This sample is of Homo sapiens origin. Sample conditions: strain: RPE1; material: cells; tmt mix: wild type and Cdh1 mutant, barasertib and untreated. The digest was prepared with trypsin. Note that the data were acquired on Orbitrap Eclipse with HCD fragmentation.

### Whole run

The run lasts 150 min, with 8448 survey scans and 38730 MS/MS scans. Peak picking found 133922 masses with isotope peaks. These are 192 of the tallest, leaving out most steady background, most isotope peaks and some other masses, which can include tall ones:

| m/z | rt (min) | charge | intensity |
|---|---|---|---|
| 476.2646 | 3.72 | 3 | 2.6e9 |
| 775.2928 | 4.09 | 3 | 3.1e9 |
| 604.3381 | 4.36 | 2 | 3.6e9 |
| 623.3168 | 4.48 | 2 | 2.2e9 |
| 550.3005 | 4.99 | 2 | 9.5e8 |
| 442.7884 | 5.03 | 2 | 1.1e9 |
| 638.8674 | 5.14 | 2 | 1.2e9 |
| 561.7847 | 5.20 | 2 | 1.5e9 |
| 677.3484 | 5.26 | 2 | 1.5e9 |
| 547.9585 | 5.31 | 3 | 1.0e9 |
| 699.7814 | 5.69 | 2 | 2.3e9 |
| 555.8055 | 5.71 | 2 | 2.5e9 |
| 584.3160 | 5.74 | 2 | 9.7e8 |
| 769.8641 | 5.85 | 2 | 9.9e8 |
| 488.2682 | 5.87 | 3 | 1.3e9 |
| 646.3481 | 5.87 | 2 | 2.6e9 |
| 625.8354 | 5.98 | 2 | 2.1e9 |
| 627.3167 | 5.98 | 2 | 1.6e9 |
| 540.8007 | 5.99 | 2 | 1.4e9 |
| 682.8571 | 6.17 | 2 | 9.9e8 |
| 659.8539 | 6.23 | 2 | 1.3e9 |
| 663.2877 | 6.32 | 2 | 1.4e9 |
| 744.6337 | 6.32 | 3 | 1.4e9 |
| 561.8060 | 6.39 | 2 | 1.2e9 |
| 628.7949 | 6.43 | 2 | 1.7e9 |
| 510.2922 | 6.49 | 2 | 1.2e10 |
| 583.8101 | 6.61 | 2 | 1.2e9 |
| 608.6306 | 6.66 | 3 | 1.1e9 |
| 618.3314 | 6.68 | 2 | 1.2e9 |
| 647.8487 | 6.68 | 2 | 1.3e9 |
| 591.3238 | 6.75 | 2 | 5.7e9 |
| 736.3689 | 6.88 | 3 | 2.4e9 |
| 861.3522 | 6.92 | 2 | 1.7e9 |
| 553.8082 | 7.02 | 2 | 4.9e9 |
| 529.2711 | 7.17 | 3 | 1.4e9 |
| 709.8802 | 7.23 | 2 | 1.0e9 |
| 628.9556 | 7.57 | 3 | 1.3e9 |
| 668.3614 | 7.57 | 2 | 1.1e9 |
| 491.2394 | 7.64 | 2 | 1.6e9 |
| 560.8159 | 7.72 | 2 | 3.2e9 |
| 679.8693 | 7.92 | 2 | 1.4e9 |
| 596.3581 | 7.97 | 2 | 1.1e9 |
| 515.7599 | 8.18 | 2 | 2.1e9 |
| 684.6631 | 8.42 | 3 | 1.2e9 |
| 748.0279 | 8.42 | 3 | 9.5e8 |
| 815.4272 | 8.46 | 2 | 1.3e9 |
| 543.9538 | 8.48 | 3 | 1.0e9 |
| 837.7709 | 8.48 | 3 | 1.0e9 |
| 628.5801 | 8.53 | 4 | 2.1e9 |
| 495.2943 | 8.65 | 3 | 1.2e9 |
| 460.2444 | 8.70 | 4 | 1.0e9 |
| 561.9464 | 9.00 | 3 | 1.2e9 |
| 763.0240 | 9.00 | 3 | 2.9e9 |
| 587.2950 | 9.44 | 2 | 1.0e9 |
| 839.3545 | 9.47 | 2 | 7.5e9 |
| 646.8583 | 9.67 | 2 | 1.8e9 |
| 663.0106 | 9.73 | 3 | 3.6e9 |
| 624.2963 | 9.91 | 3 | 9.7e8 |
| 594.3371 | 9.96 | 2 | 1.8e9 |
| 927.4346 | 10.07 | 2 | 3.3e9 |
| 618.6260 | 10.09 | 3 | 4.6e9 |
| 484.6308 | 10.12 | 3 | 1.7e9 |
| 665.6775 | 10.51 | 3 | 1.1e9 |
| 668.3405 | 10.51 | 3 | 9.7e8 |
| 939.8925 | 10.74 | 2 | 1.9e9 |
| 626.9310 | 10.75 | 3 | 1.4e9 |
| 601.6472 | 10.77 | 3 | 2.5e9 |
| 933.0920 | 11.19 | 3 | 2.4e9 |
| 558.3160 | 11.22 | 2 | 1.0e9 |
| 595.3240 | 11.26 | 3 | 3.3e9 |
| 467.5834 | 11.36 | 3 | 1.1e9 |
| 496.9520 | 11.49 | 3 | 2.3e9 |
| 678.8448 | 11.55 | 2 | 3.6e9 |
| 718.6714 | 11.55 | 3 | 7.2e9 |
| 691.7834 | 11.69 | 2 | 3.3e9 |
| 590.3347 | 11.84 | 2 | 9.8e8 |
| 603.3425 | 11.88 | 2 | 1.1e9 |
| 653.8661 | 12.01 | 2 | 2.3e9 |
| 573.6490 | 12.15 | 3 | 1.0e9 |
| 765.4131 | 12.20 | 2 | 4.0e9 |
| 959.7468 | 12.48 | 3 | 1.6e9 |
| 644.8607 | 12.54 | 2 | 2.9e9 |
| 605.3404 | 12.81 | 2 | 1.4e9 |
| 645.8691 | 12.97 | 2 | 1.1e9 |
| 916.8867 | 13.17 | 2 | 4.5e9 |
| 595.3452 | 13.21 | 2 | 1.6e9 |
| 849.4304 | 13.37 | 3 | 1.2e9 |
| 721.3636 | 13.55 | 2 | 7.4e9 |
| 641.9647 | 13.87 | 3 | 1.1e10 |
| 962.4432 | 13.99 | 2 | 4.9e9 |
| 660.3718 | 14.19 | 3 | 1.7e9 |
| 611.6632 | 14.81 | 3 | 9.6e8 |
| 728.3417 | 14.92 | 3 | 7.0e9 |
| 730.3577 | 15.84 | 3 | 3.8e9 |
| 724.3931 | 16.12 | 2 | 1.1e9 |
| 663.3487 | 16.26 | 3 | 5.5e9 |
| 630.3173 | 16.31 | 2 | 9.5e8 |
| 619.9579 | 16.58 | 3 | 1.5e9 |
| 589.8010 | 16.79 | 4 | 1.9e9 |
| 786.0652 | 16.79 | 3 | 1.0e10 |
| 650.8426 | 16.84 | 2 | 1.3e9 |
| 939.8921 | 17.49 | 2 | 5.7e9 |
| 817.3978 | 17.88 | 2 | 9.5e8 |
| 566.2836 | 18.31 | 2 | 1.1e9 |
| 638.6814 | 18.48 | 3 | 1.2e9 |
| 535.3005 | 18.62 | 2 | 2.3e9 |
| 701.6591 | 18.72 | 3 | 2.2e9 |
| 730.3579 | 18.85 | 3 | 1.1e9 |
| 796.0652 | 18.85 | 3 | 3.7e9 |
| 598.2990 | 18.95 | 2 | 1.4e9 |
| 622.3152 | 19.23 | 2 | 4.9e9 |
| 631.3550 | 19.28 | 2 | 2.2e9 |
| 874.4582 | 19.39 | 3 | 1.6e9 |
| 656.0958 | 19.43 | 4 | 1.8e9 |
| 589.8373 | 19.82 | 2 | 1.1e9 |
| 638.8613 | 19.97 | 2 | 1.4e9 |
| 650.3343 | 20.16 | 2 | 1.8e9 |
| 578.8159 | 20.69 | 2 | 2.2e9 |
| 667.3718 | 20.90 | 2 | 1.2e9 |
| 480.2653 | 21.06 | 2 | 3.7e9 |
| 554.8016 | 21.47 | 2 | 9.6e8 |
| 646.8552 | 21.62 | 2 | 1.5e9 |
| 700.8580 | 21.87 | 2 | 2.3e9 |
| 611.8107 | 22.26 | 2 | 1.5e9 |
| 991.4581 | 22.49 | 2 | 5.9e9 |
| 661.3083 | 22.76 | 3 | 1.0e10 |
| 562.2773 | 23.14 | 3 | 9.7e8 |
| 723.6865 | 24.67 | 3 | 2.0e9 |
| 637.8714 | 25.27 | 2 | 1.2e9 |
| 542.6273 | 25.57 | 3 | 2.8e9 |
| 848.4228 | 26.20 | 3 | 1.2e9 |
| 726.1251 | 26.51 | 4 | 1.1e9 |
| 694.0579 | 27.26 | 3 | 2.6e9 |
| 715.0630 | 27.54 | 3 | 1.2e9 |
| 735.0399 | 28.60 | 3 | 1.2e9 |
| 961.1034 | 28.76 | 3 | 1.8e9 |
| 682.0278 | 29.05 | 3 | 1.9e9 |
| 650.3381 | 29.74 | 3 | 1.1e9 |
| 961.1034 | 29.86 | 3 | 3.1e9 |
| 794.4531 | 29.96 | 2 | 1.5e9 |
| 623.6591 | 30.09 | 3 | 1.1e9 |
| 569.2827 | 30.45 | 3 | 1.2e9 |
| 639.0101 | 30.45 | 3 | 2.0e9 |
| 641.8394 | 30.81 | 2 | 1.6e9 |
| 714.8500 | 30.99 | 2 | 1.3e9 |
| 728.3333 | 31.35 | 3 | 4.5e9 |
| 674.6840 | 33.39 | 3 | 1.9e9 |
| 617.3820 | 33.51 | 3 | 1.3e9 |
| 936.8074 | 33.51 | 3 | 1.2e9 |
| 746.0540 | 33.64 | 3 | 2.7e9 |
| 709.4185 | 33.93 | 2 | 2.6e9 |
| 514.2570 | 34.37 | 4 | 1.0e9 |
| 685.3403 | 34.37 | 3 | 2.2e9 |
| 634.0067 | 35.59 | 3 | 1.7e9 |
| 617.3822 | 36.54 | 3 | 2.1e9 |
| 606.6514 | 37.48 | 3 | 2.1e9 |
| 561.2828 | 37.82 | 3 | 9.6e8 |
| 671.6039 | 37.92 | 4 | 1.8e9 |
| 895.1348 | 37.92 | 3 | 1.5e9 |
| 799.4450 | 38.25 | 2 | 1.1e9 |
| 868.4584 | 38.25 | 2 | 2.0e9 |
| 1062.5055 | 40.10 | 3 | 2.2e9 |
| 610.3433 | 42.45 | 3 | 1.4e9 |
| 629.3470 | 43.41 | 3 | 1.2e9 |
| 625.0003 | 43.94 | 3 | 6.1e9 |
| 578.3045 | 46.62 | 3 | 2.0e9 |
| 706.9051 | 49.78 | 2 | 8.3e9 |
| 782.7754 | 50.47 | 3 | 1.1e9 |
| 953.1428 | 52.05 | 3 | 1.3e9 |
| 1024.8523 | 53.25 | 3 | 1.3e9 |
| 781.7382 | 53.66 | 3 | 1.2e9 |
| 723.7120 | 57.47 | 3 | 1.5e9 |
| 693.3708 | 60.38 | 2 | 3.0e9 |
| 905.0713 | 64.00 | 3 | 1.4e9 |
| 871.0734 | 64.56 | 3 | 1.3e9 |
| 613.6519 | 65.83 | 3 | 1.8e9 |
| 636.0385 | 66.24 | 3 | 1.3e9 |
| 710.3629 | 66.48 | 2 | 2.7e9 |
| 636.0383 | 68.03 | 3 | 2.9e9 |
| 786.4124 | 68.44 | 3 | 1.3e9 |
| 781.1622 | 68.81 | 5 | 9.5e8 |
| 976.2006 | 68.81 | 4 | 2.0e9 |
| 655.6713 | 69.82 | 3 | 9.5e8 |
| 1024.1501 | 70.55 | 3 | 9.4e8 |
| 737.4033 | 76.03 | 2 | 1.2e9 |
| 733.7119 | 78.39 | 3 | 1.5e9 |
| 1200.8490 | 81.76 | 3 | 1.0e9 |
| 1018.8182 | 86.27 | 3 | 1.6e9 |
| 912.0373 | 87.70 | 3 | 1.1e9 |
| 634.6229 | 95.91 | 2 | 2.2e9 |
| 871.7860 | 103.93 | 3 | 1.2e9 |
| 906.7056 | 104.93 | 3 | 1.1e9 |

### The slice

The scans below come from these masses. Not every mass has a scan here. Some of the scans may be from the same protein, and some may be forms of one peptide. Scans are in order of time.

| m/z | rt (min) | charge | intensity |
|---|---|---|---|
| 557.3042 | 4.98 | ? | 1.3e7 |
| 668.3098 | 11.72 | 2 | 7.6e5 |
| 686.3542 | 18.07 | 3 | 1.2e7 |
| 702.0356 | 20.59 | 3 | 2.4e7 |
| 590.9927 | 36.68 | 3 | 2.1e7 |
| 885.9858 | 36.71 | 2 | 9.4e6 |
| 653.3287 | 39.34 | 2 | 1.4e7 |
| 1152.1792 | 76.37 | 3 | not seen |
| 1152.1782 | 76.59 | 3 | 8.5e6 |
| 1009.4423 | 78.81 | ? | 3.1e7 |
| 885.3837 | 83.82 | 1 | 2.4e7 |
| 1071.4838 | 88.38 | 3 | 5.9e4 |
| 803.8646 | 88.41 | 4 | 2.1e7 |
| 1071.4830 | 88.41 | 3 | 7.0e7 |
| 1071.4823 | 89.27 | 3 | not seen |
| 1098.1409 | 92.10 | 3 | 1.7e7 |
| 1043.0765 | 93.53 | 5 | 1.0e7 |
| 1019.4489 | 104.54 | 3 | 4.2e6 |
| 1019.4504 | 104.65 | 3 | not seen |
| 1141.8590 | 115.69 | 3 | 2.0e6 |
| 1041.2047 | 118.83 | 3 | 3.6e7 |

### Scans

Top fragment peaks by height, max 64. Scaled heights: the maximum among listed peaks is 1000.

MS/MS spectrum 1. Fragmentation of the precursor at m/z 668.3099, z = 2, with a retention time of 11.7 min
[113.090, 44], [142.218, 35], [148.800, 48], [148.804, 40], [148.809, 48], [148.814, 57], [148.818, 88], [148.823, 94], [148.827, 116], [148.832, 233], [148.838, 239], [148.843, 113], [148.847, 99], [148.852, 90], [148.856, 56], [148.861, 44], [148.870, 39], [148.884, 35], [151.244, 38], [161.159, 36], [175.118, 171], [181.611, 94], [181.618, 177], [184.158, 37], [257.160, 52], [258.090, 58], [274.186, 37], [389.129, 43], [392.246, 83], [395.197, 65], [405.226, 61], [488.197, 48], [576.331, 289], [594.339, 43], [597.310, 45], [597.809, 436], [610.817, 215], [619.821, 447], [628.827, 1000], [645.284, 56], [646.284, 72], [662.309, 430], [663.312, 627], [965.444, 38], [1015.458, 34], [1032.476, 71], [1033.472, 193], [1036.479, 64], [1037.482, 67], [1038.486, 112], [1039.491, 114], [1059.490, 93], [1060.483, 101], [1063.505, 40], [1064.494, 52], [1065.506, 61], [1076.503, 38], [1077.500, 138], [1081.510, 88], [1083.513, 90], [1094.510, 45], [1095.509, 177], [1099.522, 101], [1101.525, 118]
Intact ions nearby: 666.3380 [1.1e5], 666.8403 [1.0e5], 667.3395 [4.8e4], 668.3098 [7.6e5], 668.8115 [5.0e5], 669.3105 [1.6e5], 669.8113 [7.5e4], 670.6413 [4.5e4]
Annotation:
y(1) +R: 175.118
y(2) +V: 274.186
y(3) +M: 405.226
y(5) +PC[Carbamidomethyl]: 662.309
b(1) +[TMTpro]-S: 392.246
y(2)-17: 257.160
y(5)-17: 645.284
b(3)-98: 576.331
Shortlist:
  [TMTpro]-STT[Phospho]PC[Carbamidomethyl]MVR: 75%
  [TMTpro]-ST[Phospho]TPC[Carbamidomethyl]MVR: 20%
The fragments leave the site open.
Source protein: Zinc fingers and homeoboxes protein 2 (ZHX2, Q9Y6X8)

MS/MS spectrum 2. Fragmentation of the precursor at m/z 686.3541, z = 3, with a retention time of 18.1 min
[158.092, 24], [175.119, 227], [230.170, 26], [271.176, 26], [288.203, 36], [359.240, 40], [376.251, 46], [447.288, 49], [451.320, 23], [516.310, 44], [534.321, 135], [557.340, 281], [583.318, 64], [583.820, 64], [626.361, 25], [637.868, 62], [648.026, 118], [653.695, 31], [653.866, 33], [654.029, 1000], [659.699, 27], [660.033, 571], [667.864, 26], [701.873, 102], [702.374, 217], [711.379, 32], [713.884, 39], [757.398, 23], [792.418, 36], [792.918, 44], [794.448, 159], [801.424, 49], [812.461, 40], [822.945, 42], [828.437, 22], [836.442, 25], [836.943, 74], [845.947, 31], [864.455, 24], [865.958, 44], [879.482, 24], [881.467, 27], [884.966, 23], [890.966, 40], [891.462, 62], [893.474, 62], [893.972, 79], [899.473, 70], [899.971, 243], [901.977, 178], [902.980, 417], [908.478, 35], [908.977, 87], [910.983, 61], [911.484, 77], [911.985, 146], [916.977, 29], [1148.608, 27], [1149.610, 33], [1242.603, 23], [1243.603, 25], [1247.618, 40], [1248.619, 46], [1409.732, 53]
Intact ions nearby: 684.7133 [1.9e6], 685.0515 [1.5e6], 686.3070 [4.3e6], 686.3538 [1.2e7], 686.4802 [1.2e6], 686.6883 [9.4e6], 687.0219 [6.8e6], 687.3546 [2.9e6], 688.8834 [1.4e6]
Annotation:
y(1) +R: 175.119
y(2) +I: 288.203
y(3) +A: 359.240
y(5) +PT: 557.340
b(1) +[TMTpro]-A: 376.251
b(2) +A: 447.288
b(3) +S: 534.321
b(6) +PYS: 881.467
b(8)^2 +QR: 583.318
y(1)-17: 158.092
y(2)-17: 271.176
y(6)-98: 626.361
y(15)-98^2: 792.418
b(3)-18: 516.310
b(8)-17: 1148.608
b(11)-98^2: 701.873
b(14)-98^2: 836.442
prec-98^3: 653.695
b(8)^2 13C: 583.820
y(15)-98^2 13C: 792.918
b(8)-17 13C: 1149.610
Shortlist:
  [TMTpro]-AASPYSQRPAS[Phospho]PTAIR: 98%
Source protein: Plakophilin-4 (PKP4, Q99569)

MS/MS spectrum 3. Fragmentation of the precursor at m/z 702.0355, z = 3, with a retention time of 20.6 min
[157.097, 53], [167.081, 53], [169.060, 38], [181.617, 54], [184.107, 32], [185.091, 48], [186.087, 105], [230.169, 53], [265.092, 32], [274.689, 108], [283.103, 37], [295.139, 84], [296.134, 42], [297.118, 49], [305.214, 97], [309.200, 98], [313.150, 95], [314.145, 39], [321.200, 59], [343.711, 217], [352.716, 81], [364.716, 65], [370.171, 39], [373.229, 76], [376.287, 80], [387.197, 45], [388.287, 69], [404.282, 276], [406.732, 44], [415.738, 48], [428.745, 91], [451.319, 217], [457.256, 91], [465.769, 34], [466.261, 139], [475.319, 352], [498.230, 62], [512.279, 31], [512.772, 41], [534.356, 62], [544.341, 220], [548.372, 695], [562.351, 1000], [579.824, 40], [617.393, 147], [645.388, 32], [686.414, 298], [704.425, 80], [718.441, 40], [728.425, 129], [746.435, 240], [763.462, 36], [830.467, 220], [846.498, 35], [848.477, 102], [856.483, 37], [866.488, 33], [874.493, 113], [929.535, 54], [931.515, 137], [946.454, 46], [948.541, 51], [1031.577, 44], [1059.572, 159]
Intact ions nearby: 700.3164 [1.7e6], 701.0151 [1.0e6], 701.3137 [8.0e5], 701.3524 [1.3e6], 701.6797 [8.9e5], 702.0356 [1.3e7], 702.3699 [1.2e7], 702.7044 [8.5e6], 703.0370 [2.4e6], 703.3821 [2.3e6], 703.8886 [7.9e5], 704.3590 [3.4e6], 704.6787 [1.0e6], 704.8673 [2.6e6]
Annotation:
y(1) +K[TMTpro]: 451.319
y(2) +P: 548.372
y(2)^2: 274.689
y(6): 946.454
b(1) +[TMTpro]-V: 404.282
b(2) +A: 475.319
b(3) +S: 562.351
b(5) +PS: 746.435
b(6) +Q: 874.493
b(7) +G: 931.515
b(8) +Q: 1059.572
y(3)-98: 617.393
y(3)-98^2: 309.200
y(4)-98: 704.425
y(4)-98^2: 352.716
y(6)-98: 848.477
b(3)-18: 544.341
b(5)-18: 728.425
b(6)-18: 856.483
a(1): 376.287
a(3): 534.356
a(5): 718.441
a(6): 846.498
a(8): 1031.577
VG internal: 157.097
SP-18 internal: 167.081
SP internal: 185.091
QG internal: 186.087
PSQ-18 internal: 295.139
PSQ internal: 313.150
QGQ internal: 314.145
PSQG internal: 370.171
PSQGQ internal: 498.230
intact tag: 305.214
Shortlist:
  [TMTpro]-VASPSQGQVGSSS[Phospho]PK[TMTpro]: 98%
Source protein: Plakophilin-4 (PKP4, Q99569)

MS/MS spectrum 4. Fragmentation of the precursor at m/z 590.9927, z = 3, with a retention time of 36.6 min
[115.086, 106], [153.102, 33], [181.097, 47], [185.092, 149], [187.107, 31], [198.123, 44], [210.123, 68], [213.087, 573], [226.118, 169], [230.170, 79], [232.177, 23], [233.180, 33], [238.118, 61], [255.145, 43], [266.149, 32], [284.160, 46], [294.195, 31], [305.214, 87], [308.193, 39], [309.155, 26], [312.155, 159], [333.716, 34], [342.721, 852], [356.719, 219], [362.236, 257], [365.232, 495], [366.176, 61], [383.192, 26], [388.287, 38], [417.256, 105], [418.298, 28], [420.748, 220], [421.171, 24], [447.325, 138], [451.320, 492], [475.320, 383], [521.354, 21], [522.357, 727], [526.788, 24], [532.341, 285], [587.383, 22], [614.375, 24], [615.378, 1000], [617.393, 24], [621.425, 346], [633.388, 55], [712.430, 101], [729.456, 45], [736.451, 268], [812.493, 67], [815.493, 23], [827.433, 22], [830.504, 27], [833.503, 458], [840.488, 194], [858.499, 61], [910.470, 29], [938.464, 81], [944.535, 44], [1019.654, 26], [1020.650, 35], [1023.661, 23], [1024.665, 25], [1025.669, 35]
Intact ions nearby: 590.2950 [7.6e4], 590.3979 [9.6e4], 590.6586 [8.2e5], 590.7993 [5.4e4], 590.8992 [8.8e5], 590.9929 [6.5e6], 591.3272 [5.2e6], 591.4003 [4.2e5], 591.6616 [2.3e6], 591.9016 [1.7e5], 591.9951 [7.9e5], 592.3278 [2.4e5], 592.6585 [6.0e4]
Annotation:
y(1) +K[TMTpro]: 451.320
y(2) +A: 522.357
y(3) +V: 621.425
y(4) +D: 736.451
y(5) +P: 833.503
y(5)^2: 417.256
b(1) +[TMTpro]-G: 362.236
b(2) +I: 475.320
b(3) +G: 532.341
b(6) +T[Phospho]PQ: 938.464
y(5)-18: 815.493
y(6)-17: 944.535
b(4)-98: 615.378
b(5)-98: 712.430
b(6)-98: 840.488
a(2): 447.325
a(6): 910.470
PD-28 internal: 185.092
PQ-28 internal: 198.123
PD internal: 213.087
PQ internal: 226.118
PDV internal: 312.155
PDVA internal: 383.192
intact tag: 305.214
Shortlist:
  [TMTpro]-GIGT[Phospho]PQPDVAK[TMTpro]: 99%
Source protein: Zinc fingers and homeoboxes protein 2 (ZHX2, Q9Y6X8)

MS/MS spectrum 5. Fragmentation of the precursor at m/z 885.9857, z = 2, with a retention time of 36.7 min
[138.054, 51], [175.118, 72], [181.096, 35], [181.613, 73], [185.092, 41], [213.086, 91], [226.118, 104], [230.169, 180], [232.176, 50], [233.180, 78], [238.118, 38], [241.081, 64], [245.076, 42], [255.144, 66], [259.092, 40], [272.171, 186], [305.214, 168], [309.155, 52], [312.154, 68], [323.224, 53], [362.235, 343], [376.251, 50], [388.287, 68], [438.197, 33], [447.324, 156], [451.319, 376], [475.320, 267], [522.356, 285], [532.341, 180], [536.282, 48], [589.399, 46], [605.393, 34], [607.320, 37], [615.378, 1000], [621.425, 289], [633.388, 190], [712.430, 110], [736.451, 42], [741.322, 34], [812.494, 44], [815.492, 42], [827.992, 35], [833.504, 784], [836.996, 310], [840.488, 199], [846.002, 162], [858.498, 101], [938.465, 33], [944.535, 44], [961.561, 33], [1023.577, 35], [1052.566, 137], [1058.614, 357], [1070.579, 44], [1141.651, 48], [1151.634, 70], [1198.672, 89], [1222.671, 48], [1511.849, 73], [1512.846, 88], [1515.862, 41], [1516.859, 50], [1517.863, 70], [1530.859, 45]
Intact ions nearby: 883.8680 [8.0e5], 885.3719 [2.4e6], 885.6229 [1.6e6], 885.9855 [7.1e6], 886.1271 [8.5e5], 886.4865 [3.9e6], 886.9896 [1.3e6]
Same neutral mass as scan 4, at another charge and at about the same time. The peaks in common include scan 4's b(2), b(3), b(6), y(1), y(2), y(3), y(4) and y(5).
Annotation:
y(1) +K[TMTpro]: 451.319
y(2) +A: 522.356
y(3) +V: 621.425
y(4) +D: 736.451
y(5) +P: 833.504
y(6) +Q: 961.561
y(7) +P: 1058.614
b(1) +[TMTpro]-G: 362.235
b(2) +I: 475.320
b(3) +G: 532.341
b(6) +T[Phospho]PQ: 938.465
y(5)-18: 815.492
y(6)-17: 944.535
y(8)-98: 1141.651
y(9)-98: 1198.672
b(4)-98: 615.378
b(5)-98: 712.430
b(6)-98: 840.488
b(8)-98: 1052.566
b(9)-98: 1151.634
b(10)-98: 1222.671
a(2): 447.324
prec-98^2: 836.996
PD-28 internal: 185.092
PD internal: 213.086
PQ internal: 226.118
PDV internal: 312.154
PQPD internal: 438.197
intact tag: 305.214
Shortlist:
  [TMTpro]-GIGT[Phospho]PQPDVAK[TMTpro]: 99%
Source protein: Zinc fingers and homeoboxes protein 2 (ZHX2, Q9Y6X8)

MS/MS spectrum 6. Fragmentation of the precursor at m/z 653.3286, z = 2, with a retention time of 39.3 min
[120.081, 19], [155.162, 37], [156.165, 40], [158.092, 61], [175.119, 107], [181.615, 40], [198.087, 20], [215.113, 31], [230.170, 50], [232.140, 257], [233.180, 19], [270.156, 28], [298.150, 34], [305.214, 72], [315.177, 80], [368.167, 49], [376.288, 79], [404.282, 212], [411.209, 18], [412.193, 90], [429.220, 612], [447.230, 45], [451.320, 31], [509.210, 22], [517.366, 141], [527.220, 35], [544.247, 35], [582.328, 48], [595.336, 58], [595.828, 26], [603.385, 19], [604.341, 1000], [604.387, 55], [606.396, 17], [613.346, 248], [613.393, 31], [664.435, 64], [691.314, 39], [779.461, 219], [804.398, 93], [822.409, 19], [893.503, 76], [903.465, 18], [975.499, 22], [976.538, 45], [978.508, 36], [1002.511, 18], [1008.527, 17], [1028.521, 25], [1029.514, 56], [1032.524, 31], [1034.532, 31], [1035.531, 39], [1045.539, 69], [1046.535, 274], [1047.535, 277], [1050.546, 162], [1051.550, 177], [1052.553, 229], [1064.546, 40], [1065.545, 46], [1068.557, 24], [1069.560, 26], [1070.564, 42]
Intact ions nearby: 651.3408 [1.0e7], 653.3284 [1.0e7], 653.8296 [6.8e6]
Annotation:
y(1) +R: 175.119
y(2) +G: 232.140
b(1) +[TMTpro]-V: 404.282
b(2) +L: 517.366
b(3) +F: 664.435
b(4) +D: 779.461
b(5) +N: 893.503
y(1)-17: 158.092
y(2)-17: 215.113
y(3)-98: 315.177
y(4)-98: 429.220
y(5)-98: 544.247
y(6)-98: 691.314
y(7)-98: 804.398
b(6)-98: 976.538
a(1): 376.288
prec-98^2: 604.341
imm. F: 120.081
intact tag: 305.214
Shortlist:
  [TMTpro]-VLFDNT[Phospho]GR: 99%
Source protein: AP-1 complex subunit mu-1 (AP1M1, Q9BXS5)

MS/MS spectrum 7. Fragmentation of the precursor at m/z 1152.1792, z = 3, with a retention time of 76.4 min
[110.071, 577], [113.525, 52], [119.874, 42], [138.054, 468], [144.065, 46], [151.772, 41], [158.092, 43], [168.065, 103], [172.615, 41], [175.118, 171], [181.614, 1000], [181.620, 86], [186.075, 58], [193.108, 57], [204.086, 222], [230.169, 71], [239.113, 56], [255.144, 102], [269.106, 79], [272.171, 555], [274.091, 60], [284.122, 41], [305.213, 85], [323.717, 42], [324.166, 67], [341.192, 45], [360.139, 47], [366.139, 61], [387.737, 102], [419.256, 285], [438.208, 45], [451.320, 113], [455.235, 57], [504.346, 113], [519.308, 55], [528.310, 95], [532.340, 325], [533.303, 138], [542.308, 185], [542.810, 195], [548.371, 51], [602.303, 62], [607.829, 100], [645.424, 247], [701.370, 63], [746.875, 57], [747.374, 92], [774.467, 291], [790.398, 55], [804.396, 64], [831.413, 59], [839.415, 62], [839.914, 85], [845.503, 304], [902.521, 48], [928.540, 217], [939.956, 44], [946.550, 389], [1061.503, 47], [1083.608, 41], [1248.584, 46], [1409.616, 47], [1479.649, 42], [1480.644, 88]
Annotation:
y(1) +R: 175.118
y(2) +P: 272.171
b(1) +[TMTpro]-N: 419.256
b(2) +I: 532.340
b(3) +I: 645.424
b(4) +E: 774.467
b(5) +A: 845.503
b(6) +T: 946.550
b(7) +H: 1083.608
b(7)^2: 542.308
b(8)^2 +M: 607.829
b(10)^2 +YD: 746.875
b(12)^2 +NA: 839.415
y(1)-17: 158.092
y(2)-17: 255.144
y(3)-98: 341.192
y(4)-98: 455.235
y(5)-98: 602.303
y(6)-98: 701.370
y(11)-98: 1248.584
y(13)-98: 1479.649
b(6)-18: 928.540
b(7)-18^2: 533.303
a(2): 504.346
TH internal: 239.113
HM internal: 269.106
TEE internal: 360.139
imm. H: 110.071
intact tag: 305.213
b(7)^2 13C: 542.810
b(10)^2 13C: 747.374
b(12)^2 13C: 839.914
Shortlist:
  [TMTpro]-NIIEATHMYDNAAEAC[Carbamidomethyl]STTEEVFNS[Phospho]PR: 99%
Source protein: Rho GTPase-activating protein 35 (ARHGAP35, Q9NRY4)

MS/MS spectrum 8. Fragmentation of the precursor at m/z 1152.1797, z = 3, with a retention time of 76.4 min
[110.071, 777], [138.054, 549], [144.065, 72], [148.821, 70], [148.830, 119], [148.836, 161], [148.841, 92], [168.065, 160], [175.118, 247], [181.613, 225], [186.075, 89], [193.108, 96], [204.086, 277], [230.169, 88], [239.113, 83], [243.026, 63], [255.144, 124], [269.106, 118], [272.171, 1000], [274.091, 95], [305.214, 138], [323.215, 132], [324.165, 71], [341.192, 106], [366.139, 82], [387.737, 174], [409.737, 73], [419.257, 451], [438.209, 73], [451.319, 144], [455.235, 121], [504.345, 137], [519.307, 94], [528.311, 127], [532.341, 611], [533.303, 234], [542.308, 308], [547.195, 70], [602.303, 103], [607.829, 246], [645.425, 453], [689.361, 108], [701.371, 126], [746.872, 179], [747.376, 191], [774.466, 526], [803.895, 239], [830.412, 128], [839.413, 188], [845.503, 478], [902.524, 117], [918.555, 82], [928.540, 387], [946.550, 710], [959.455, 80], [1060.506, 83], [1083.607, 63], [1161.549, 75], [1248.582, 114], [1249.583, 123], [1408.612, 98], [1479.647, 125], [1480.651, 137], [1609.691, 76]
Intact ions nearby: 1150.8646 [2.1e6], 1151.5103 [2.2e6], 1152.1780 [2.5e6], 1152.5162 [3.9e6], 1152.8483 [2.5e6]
Same precursor as scan 7 and at about the same time. Shared peaks include that scan's b(6), b(7), b(7)^2, b(8)^2, b(10)^2, b(12)^2, y(1) and y(2).
Annotation:
y(1) +R: 175.118
y(2) +P: 272.171
b(1) +[TMTpro]-N: 419.257
b(2) +I: 532.341
b(3) +I: 645.425
b(4) +E: 774.466
b(5) +A: 845.503
b(6) +T: 946.550
b(7) +H: 1083.607
b(7)^2: 542.308
b(8)^2 +M: 607.829
b(9)^2 +Y: 689.361
b(10)^2 +D: 746.872
b(11)^2 +N: 803.895
b(12)^2 +A: 839.413
y(2)-17: 255.144
y(3)-98: 341.192
y(4)-98: 455.235
y(5)-98: 602.303
y(6)-98: 701.371
y(7)-98: 830.412
y(8)-98: 959.455
y(9)-98: 1060.506
y(10)-98: 1161.549
y(11)-98: 1248.582
y(12)-98: 1408.612
y(13)-98: 1479.647
b(6)-18: 928.540
b(7)-18^2: 533.303
a(2): 504.345
a(6): 918.555
TH internal: 239.113
HM internal: 269.106
HMYD internal: 547.195
imm. H: 110.071
intact tag: 305.214
b(10)^2 13C: 747.376
y(11)-98 13C: 1249.583
y(13)-98 13C: 1480.651
Shortlist:
  [TMTpro]-NIIEATHMYDNAAEAC[Carbamidomethyl]STTEEVFNS[Phospho]PR: 99%
Source protein: Rho GTPase-activating protein 35 (ARHGAP35, Q9NRY4)

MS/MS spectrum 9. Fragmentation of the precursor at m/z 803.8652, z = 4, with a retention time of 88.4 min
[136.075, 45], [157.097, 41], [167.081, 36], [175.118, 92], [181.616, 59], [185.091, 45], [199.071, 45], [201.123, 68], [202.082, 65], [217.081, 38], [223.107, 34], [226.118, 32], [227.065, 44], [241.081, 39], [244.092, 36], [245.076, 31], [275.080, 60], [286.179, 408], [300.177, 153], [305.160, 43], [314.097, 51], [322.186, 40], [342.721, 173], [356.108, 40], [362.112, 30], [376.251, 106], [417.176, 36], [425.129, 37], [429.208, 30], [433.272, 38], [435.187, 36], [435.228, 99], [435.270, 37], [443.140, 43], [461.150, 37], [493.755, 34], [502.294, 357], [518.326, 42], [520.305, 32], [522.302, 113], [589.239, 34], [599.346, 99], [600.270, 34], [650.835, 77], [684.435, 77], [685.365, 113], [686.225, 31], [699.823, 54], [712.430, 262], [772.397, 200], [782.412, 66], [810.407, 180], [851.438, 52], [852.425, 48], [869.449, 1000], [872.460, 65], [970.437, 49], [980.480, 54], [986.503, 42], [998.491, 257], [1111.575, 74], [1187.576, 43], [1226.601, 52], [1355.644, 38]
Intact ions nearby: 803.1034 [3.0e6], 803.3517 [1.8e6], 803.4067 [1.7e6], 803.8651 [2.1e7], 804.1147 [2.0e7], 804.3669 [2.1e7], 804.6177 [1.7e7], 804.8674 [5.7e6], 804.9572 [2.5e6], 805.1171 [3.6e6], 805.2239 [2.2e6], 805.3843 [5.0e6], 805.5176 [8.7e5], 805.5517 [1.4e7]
Annotation:
y(1) +R: 175.118
y(2) +F: 322.186
y(3) +L: 435.270
y(4) +S: 522.302
y(5) +Y: 685.365
y(6) +S: 772.397
y(7) +P: 869.449
y(7)^2: 435.228
y(8) +E: 998.491
y(9) +I: 1111.575
y(10) +D: 1226.601
y(11) +E: 1355.644
b(1) +[TMTpro]-A: 376.251
b(2) +G: 433.272
b(3) +S[Phospho]: 600.270
b(5) +PL: 810.407
b(6) +C[Carbamidomethyl]: 970.437
y(2)-17: 305.160
y(7)-18: 851.438
y(7)-17: 852.425
y(8)-18: 980.480
b(3)-98: 502.294
b(4)-98: 599.346
b(5)-98: 712.430
b(6)-98: 872.460
b(7)-98: 986.503
b(9)-98: 1187.576
a(5): 782.412
PS-28 internal: 157.097
PS-18 internal: 167.081
PS internal: 185.091
SE-18 internal: 199.071
SL internal: 201.123
NS internal: 202.082
SE internal: 217.081
ED-18 internal: 227.065
QD internal: 244.092
ED internal: 245.076
C[Carbamidomethyl]N internal: 275.080
C[Carbamidomethyl]NS internal: 362.112
NSNL internal: 429.208
PSYS internal: 435.187
DSEE internal: 461.150
imm. Y: 136.075
Shortlist:
  [TMTpro]-AGS[Phospho]PLC[Carbamidomethyl]NSNLQDSEEDIEPSYSLFR: 99%
Source protein: Rho GTPase-activating protein 35 (ARHGAP35, Q9NRY4)

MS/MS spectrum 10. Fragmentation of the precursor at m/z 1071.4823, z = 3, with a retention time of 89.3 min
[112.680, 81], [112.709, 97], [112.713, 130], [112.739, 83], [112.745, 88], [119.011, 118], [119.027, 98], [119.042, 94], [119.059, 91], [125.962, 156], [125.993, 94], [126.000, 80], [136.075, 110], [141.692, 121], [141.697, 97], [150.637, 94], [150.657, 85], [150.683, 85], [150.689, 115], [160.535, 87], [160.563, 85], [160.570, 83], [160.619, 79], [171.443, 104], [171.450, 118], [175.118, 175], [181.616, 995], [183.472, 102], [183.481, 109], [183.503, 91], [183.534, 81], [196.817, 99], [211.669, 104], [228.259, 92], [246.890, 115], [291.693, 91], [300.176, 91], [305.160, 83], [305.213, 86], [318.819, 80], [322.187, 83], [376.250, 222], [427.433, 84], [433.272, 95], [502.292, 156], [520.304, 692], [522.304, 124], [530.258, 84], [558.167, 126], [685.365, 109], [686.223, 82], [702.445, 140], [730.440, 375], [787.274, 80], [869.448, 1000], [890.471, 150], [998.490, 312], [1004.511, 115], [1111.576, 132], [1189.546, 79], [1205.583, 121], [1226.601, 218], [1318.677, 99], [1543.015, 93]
Same neutral mass as scan 9, at another charge. A modification may sit on another residue here, which would move the fragments between the two sites. Shared peaks include that scan's y(1), y(2), y(4), y(5), y(7), y(8), y(9) and y(10).
Annotation:
y(1) +R: 175.118
y(2) +F: 322.187
y(4) +SL: 522.304
y(5) +Y: 685.365
y(7) +PS: 869.448
y(8) +E: 998.490
y(9) +I: 1111.576
y(10) +D: 1226.601
b(1) +[TMTpro]-A: 376.250
b(2) +G: 433.272
b(3) +S: 520.304
b(5) +PL: 730.440
b(6) +C[Carbamidomethyl]: 890.471
b(7) +N: 1004.511
b(9) +SN: 1205.583
b(10) +L: 1318.677
y(2)-17: 305.160
b(3)-18: 502.292
a(5): 702.445
imm. Y: 136.075
intact tag: 305.213
Shortlist:
  [TMTpro]-AGSPLC[Carbamidomethyl]NSNLQDS[Phospho]EEDIEPSYSLFR: 98%
Source protein: Rho GTPase-activating protein 35 (ARHGAP35, Q9NRY4)

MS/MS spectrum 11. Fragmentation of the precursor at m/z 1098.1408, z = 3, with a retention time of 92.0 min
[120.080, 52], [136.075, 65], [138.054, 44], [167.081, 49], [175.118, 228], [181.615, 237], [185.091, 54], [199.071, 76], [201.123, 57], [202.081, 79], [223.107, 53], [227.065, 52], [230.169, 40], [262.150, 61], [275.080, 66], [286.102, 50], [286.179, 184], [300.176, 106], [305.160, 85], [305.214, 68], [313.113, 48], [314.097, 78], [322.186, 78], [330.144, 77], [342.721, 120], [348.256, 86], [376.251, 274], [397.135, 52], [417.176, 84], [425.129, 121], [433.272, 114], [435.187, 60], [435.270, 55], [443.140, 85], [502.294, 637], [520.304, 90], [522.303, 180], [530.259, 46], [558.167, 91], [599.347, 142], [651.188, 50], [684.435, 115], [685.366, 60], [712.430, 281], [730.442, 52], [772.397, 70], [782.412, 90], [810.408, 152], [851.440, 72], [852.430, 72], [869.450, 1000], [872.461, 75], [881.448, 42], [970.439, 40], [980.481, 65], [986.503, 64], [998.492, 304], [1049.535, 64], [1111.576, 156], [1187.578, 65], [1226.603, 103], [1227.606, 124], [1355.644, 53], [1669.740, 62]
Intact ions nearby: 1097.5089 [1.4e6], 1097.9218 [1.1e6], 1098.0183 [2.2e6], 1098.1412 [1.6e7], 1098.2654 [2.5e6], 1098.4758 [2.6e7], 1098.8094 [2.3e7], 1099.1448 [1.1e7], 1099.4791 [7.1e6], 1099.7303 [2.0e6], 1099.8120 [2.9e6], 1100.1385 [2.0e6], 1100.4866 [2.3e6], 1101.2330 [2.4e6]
Against scan 9, the neutral mass is about 79.97 Da heavier. The peaks in common include that scan's y(4), y(5), y(6), y(7), y(8), y(9), y(10) and y(11).
Annotation:
y(1) +R: 175.118
y(2) +F: 322.186
y(3) +L: 435.270
y(4) +S: 522.303
y(5) +Y: 685.366
y(6) +S: 772.397
y(7) +P: 869.450
y(8) +E: 998.492
y(9) +I: 1111.576
y(10) +D: 1226.603
y(11) +E: 1355.644
b(1) +[TMTpro]-A: 376.251
b(2) +G: 433.272
b(5) +S[Phospho]PL: 810.408
b(6) +C[Carbamidomethyl]: 970.439
y(2)-17: 305.160
y(7)-18: 851.440
y(7)-17: 852.430
y(8)-18: 980.481
b(3)-98: 502.294
b(4)-98: 599.347
b(5)-98: 712.430
b(6)-98: 872.461
b(7)-98: 986.503
b(9)-98: 1187.578
a(1): 348.256
a(5): 782.412
PS-18 internal: 167.081
PS internal: 185.091
SL internal: 201.123
NS internal: 202.081
C[Carbamidomethyl]N internal: 275.080
PSYS internal: 435.187
imm. F: 120.080
imm. Y: 136.075
intact tag: 305.214
y(10) 13C: 1227.606
Shortlist:
  [TMTpro]-AGS[Phospho]PLC[Carbamidomethyl]NSNLQDS[Phospho]EEDIEPSYSLFR: 80%
  [TMTpro]-AGS[Phospho]PLC[Carbamidomethyl]NS[Phospho]NLQDSEEDIEPSYSLFR: 15%
The fragments leave the site open.
Source protein: Rho GTPase-activating protein 35 (ARHGAP35, Q9NRY4)

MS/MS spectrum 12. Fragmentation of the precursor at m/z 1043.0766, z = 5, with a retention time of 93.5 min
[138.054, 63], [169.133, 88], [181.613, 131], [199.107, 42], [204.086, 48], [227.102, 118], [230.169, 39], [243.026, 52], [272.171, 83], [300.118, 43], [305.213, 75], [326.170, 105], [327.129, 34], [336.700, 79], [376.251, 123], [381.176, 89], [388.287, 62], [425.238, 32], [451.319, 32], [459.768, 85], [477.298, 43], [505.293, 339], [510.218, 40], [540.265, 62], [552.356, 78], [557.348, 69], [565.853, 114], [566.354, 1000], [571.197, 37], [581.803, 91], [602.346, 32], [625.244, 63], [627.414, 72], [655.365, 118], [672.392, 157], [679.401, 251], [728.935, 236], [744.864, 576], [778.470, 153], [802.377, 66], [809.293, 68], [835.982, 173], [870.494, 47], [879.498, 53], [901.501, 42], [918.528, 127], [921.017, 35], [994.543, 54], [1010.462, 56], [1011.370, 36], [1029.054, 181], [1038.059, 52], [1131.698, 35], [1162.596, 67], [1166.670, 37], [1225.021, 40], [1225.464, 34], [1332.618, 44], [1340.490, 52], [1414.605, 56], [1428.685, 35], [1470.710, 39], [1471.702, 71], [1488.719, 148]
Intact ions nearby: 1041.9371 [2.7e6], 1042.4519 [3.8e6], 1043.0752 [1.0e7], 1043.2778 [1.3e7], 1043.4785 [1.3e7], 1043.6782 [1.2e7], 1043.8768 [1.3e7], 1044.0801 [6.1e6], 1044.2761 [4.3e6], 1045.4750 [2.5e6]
Annotation:
y(2) +PR: 272.171
y(5) +PFR: 672.392
y(5)^2: 336.700
y(7) +FV: 918.528
y(7)^2: 459.768
y(9) +ED: 1162.596
y(9)^2: 581.803
y(12) +PND: 1488.719
y(12)^2: 744.864
y(13)^2 +D: 802.377
y(17)^2: 1010.462
b(1) +[TMTpro]-A: 376.251
b(2) +E: 505.293
b(3) +P: 602.346
b(5) +PK[TMTpro]: 1131.698
b(5)^2: 566.354
b(7)^2 +PE: 679.401
b(8)^2 +V: 728.935
b(9)^2 +V: 778.470
b(10)^2 +D: 835.982
b(11)^2 +S: 879.498
b(13)^2 +TE: 994.543
b(14)^2 +S: 1038.059
y(5)-17: 655.365
y(7)-17: 901.501
y(12)-18: 1470.710
y(12)-17: 1471.702
b(5)-18^2: 557.348
b(11)-18^2: 870.494
b(12)-18^2: 921.017
b(14)-18^2: 1029.054
a(2): 477.298
EP-28 internal: 199.107
EP internal: 227.102
PEV internal: 326.170
DPN internal: 327.129
PEVV internal: 425.238
PEVVD internal: 540.265
PNDED internal: 571.197
PPK[TMTpro] internal: 627.414
intact tag: 305.213
Shortlist:
  [TMTpro]-AEPPK[TMTpro]PEVVDSTESIPVS[Phospho]DEDS[Phospho]DAMVDDPNDEDFVPFRPR: 25%
  [TMTpro]-AEPPK[TMTpro]PEVVDSTES[Phospho]IPVS[Phospho]DEDSDAMVDDPNDEDFVPFRPR: 20%
  [TMTpro]-AEPPK[TMTpro]PEVVDSTES[Phospho]IPVSDEDS[Phospho]DAMVDDPNDEDFVPFRPR: 15%
  [TMTpro]-AEPPK[TMTpro]PEVVDS[Phospho]TESIPVS[Phospho]DEDSDAMVDDPNDEDFVPFRPR: 10%
The fragments leave the site open.
Source protein: Zinc finger MYM-type protein 3 (ZMYM3, Q14202), if the peptide is right

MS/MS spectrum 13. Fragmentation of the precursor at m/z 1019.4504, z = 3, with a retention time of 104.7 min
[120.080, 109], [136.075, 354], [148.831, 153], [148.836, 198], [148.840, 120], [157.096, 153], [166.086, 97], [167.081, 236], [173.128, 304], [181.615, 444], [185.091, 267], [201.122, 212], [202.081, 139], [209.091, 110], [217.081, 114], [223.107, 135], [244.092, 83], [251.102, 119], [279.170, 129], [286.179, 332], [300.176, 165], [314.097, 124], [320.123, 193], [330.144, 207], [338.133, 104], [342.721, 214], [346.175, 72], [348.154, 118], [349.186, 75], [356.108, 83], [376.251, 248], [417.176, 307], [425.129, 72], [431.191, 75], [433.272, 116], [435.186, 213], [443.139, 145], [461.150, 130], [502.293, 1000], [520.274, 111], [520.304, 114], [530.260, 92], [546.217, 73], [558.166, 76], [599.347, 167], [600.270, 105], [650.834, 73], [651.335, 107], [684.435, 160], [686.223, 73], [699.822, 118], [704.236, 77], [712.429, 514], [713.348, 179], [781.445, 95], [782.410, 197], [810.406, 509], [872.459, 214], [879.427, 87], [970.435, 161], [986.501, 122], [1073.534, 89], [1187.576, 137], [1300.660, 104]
Against scan 10, this peptide measures about 156.10 Da lighter. Shared peaks include scan 10's b(1) and b(2). Moved by the same mass: scan 10's y(2) to 166.086 (y(1) here), y(7) to 713.348 (y(6) here).
Annotation:
y(1) +F: 166.086
y(2) +L: 279.170
y(6): 713.348
b(1) +[TMTpro]-A: 376.251
b(2) +G: 433.272
b(3) +S[Phospho]: 600.270
b(5) +PL: 810.406
b(6) +C[Carbamidomethyl]: 970.435
b(3)-98: 502.293
b(4)-98: 599.347
b(5)-98: 712.429
b(6)-98: 872.459
b(7)-98: 986.501
b(8)-98: 1073.534
b(9)-98: 1187.576
b(10)-98: 1300.660
a(5): 782.410
SYS-18 internal: 320.123
PSY-18 internal: 330.144
SYS internal: 338.133
PSY internal: 348.154
PSYS internal: 435.186
DSEE internal: 461.150
imm. F: 120.080
imm. Y: 136.075
Shortlist:
  [TMTpro]-AGS[Phospho]PLC[Carbamidomethyl]NSNLQDSEEDIEPSYSLF: 99%
Source protein: Rho GTPase-activating protein 35 (ARHGAP35, Q9NRY4)

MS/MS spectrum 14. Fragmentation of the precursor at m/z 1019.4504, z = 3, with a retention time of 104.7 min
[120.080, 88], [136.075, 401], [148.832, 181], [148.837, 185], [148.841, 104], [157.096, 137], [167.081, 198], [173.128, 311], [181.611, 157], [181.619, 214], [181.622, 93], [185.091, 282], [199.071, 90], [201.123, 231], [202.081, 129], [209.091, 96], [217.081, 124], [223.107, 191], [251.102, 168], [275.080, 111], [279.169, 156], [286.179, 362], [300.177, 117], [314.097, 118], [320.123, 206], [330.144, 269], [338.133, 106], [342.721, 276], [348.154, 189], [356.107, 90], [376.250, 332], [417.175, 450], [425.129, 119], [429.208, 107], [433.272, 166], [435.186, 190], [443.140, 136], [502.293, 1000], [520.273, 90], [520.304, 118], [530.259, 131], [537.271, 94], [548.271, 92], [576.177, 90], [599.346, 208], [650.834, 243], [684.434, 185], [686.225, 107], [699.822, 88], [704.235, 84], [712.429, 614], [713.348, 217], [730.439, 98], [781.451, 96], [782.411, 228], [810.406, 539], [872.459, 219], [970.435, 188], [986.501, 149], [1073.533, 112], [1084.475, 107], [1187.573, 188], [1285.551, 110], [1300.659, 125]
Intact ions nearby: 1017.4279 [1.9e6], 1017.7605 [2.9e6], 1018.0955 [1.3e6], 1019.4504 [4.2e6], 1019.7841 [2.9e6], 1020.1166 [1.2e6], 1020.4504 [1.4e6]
The same precursor as scan 13 and at about the same time. Shared peaks include scan 13's b(1), b(2), b(5), b(6), y(2) and y(6).
Annotation:
y(2) +LF: 279.169
y(6): 713.348
b(1) +[TMTpro]-A: 376.250
b(2) +G: 433.272
b(5) +S[Phospho]PL: 810.406
b(6) +C[Carbamidomethyl]: 970.435
b(7) +N: 1084.475
b(9) +SN: 1285.551
b(3)-98: 502.293
b(4)-98: 599.346
b(5)-98: 712.429
b(6)-98: 872.459
b(7)-98: 986.501
b(8)-98: 1073.533
b(9)-98: 1187.573
b(10)-98: 1300.659
a(5): 782.411
SYS-18 internal: 320.123
PSY-18 internal: 330.144
SYS internal: 338.133
PSY internal: 348.154
NSNL internal: 429.208
PSYS internal: 435.186
PSYSL internal: 548.271
imm. F: 120.080
imm. Y: 136.075
Shortlist:
  [TMTpro]-AGS[Phospho]PLC[Carbamidomethyl]NSNLQDSEEDIEPSYSLF: 99%
Source protein: Rho GTPase-activating protein 35 (ARHGAP35, Q9NRY4)

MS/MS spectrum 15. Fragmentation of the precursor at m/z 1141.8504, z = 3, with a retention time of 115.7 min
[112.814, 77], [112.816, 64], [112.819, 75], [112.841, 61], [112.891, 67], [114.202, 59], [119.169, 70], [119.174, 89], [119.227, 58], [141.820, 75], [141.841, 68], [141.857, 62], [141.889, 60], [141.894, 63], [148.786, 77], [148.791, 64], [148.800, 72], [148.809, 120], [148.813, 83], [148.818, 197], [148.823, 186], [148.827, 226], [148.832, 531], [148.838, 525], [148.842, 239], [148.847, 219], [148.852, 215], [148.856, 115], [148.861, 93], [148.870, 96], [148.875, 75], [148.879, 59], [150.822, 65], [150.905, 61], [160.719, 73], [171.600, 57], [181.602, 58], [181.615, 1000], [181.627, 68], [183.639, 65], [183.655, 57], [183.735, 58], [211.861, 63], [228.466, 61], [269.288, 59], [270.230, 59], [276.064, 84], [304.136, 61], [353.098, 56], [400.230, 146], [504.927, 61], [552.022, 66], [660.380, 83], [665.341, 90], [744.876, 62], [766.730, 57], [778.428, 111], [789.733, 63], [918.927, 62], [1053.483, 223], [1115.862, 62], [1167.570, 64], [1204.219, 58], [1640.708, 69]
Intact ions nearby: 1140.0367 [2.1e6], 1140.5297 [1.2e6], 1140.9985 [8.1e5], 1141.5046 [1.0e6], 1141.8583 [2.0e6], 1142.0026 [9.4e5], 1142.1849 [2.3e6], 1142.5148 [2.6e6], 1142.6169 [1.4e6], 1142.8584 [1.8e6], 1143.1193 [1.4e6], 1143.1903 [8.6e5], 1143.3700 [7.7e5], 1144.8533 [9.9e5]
Annotation:
y(4): 400.230
y(6) +LF: 660.380
b(4): 665.341
b(5) +L: 778.428
b(7) +C[Carbamidomethyl]D: 1053.483
Shortlist:
  [TMTpro]-ASSDLC[Carbamidomethyl]DLVS[Phospho]NQSAEGLLEDC[Carbamidomethyl]DLFGPAR: 35%
  [TMTpro]-ASSDLC[Carbamidomethyl]DLVSNQS[Phospho]AEGLLEDC[Carbamidomethyl]DLFGPAR: 25%
The fragments leave the site open.
Source protein: Zinc finger MYM-type protein 3 (ZMYM3, Q14202), if the peptide is right

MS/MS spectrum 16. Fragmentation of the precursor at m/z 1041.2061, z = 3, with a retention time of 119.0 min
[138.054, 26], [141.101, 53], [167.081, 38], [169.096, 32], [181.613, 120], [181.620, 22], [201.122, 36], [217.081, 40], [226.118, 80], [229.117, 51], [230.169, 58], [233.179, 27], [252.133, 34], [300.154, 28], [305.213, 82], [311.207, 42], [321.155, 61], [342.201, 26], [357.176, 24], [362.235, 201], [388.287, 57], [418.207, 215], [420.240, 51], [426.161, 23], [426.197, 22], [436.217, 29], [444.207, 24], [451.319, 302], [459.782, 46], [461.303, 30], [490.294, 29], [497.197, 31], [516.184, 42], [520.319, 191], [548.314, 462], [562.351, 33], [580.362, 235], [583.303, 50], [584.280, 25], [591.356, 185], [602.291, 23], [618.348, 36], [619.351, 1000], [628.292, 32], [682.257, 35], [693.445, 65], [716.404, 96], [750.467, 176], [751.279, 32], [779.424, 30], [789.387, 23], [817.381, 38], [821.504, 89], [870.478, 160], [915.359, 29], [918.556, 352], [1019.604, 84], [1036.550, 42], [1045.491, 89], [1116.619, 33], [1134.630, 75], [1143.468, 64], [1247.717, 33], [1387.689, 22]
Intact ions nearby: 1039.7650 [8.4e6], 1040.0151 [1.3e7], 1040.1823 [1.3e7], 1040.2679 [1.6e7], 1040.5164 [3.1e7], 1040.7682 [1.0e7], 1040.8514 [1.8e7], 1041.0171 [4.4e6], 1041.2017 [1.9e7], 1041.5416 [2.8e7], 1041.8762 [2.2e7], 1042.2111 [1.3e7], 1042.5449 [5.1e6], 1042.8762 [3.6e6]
Annotation:
y(1) +K[TMTpro]: 451.319
y(2) +E: 580.362
y(3) +L: 693.445
y(4) +G: 750.467
y(5) +A: 821.504
y(6) +P: 918.556
y(6)^2: 459.782
y(7) +T: 1019.604
y(8) +D: 1134.630
y(9) +L: 1247.717
b(1) +[TMTpro]-G: 362.235
b(2) +W: 548.314
b(3) +A: 619.351
b(4) +P: 716.404
b(6) +PG: 870.478
y(2)-18: 562.351
y(8)-18: 1116.619
b(8)-98: 1036.550
a(2): 520.319
a(3): 591.356
AP-28 internal: 141.101
AP internal: 169.096
LD-28 internal: 201.122
DT internal: 217.081
PAG internal: 226.118
LD internal: 229.117
PPG internal: 252.133
ALD internal: 300.154
LDL internal: 342.201
GALD internal: 357.176
PPGPS[Phospho] internal: 516.184
intact tag: 305.213
Shortlist:
  [TMTpro]-GWAPPGPS[Phospho]PSSGALDLLDTPAGLEK[TMTpro]: 80%
  [TMTpro]-GWAPPGPSPSS[Phospho]GALDLLDTPAGLEK[TMTpro]: 10%
  [TMTpro]-GWAPPGPSPS[Phospho]SGALDLLDTPAGLEK[TMTpro]: 5%
The fragments leave the site open.
Source protein: Zinc finger MYM-type protein 3 (ZMYM3, Q14202)

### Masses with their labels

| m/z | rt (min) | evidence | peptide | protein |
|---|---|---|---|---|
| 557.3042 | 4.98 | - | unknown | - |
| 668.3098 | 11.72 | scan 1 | [TMTpro]-STT[Phospho]PC[Carbamidomethyl]MVR (site uncertain) | ZHX2 |
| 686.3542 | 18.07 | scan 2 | [TMTpro]-AASPYSQRPAS[Phospho]PTAIR | PKP4 |
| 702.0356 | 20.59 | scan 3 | [TMTpro]-VASPSQGQVGSSS[Phospho]PK[TMTpro] | PKP4 |
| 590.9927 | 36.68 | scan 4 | [TMTpro]-GIGT[Phospho]PQPDVAK[TMTpro] | ZHX2 |
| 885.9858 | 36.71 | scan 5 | [TMTpro]-GIGT[Phospho]PQPDVAK[TMTpro] | ZHX2 |
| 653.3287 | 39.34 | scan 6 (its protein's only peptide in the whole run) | [TMTpro]-VLFDNT[Phospho]GR | AP1M1 (rests on one peptide) |
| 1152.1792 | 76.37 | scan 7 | [TMTpro]-NIIEATHMYDNAAEAC[Carbamidomethyl]STTEEVFNS[Phospho]PR | ARHGAP35 |
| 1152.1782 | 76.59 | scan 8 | [TMTpro]-NIIEATHMYDNAAEAC[Carbamidomethyl]STTEEVFNS[Phospho]PR | ARHGAP35 |
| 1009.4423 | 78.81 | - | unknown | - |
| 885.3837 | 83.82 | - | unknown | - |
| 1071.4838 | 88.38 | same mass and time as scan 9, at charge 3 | [TMTpro]-AGS[Phospho]PLC[Carbamidomethyl]NSNLQDSEEDIEPSYSLFR | ARHGAP35 |
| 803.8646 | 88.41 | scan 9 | [TMTpro]-AGS[Phospho]PLC[Carbamidomethyl]NSNLQDSEEDIEPSYSLFR | ARHGAP35 |
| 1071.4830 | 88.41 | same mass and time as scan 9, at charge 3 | [TMTpro]-AGS[Phospho]PLC[Carbamidomethyl]NSNLQDSEEDIEPSYSLFR | ARHGAP35 |
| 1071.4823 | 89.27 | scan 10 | [TMTpro]-AGSPLC[Carbamidomethyl]NSNLQDS[Phospho]EEDIEPSYSLFR | ARHGAP35 |
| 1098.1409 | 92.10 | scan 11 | [TMTpro]-AGS[Phospho]PLC[Carbamidomethyl]NSNLQDS[Phospho]EEDIEPSYSLFR (site uncertain) | ARHGAP35 |
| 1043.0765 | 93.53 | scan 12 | [TMTpro]-AEPPK[TMTpro]PEVVDSTESIPVS[Phospho]DEDS[Phospho]DAMVDDPNDEDFVPFRPR (only a guess) | ZMYM3, if the peptide is right |
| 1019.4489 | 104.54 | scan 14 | [TMTpro]-AGS[Phospho]PLC[Carbamidomethyl]NSNLQDSEEDIEPSYSLF | ARHGAP35 |
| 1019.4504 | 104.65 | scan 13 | [TMTpro]-AGS[Phospho]PLC[Carbamidomethyl]NSNLQDSEEDIEPSYSLF | ARHGAP35 |
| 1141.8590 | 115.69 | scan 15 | [TMTpro]-ASSDLC[Carbamidomethyl]DLVS[Phospho]NQSAEGLLEDC[Carbamidomethyl]DLFGPAR (only a guess) | ZMYM3, if the peptide is right |
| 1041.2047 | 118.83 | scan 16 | [TMTpro]-GWAPPGPS[Phospho]PSSGALDLLDTPAGLEK[TMTpro] (site uncertain) | ZMYM3 |

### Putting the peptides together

- Scans 1, 4 and 5: 2 peptides of Zinc fingers and homeoboxes protein 2 (ZHX2, Q9Y6X8). These scans cover residues 7-14 and 34-44 of its 837 residues.
- Scans 2 and 3: 2 peptides of Plakophilin-4 (PKP4, Q99569). These scans cover residues 271-286 and 325-339 of its 1192 residues.
- Scans 7, 8, 9, 10, 11, 13 and 14: 3 peptides of Rho GTPase-activating protein 35 (ARHGAP35, Q9NRY4). These scans cover residues 946-997 of its 1499 residues.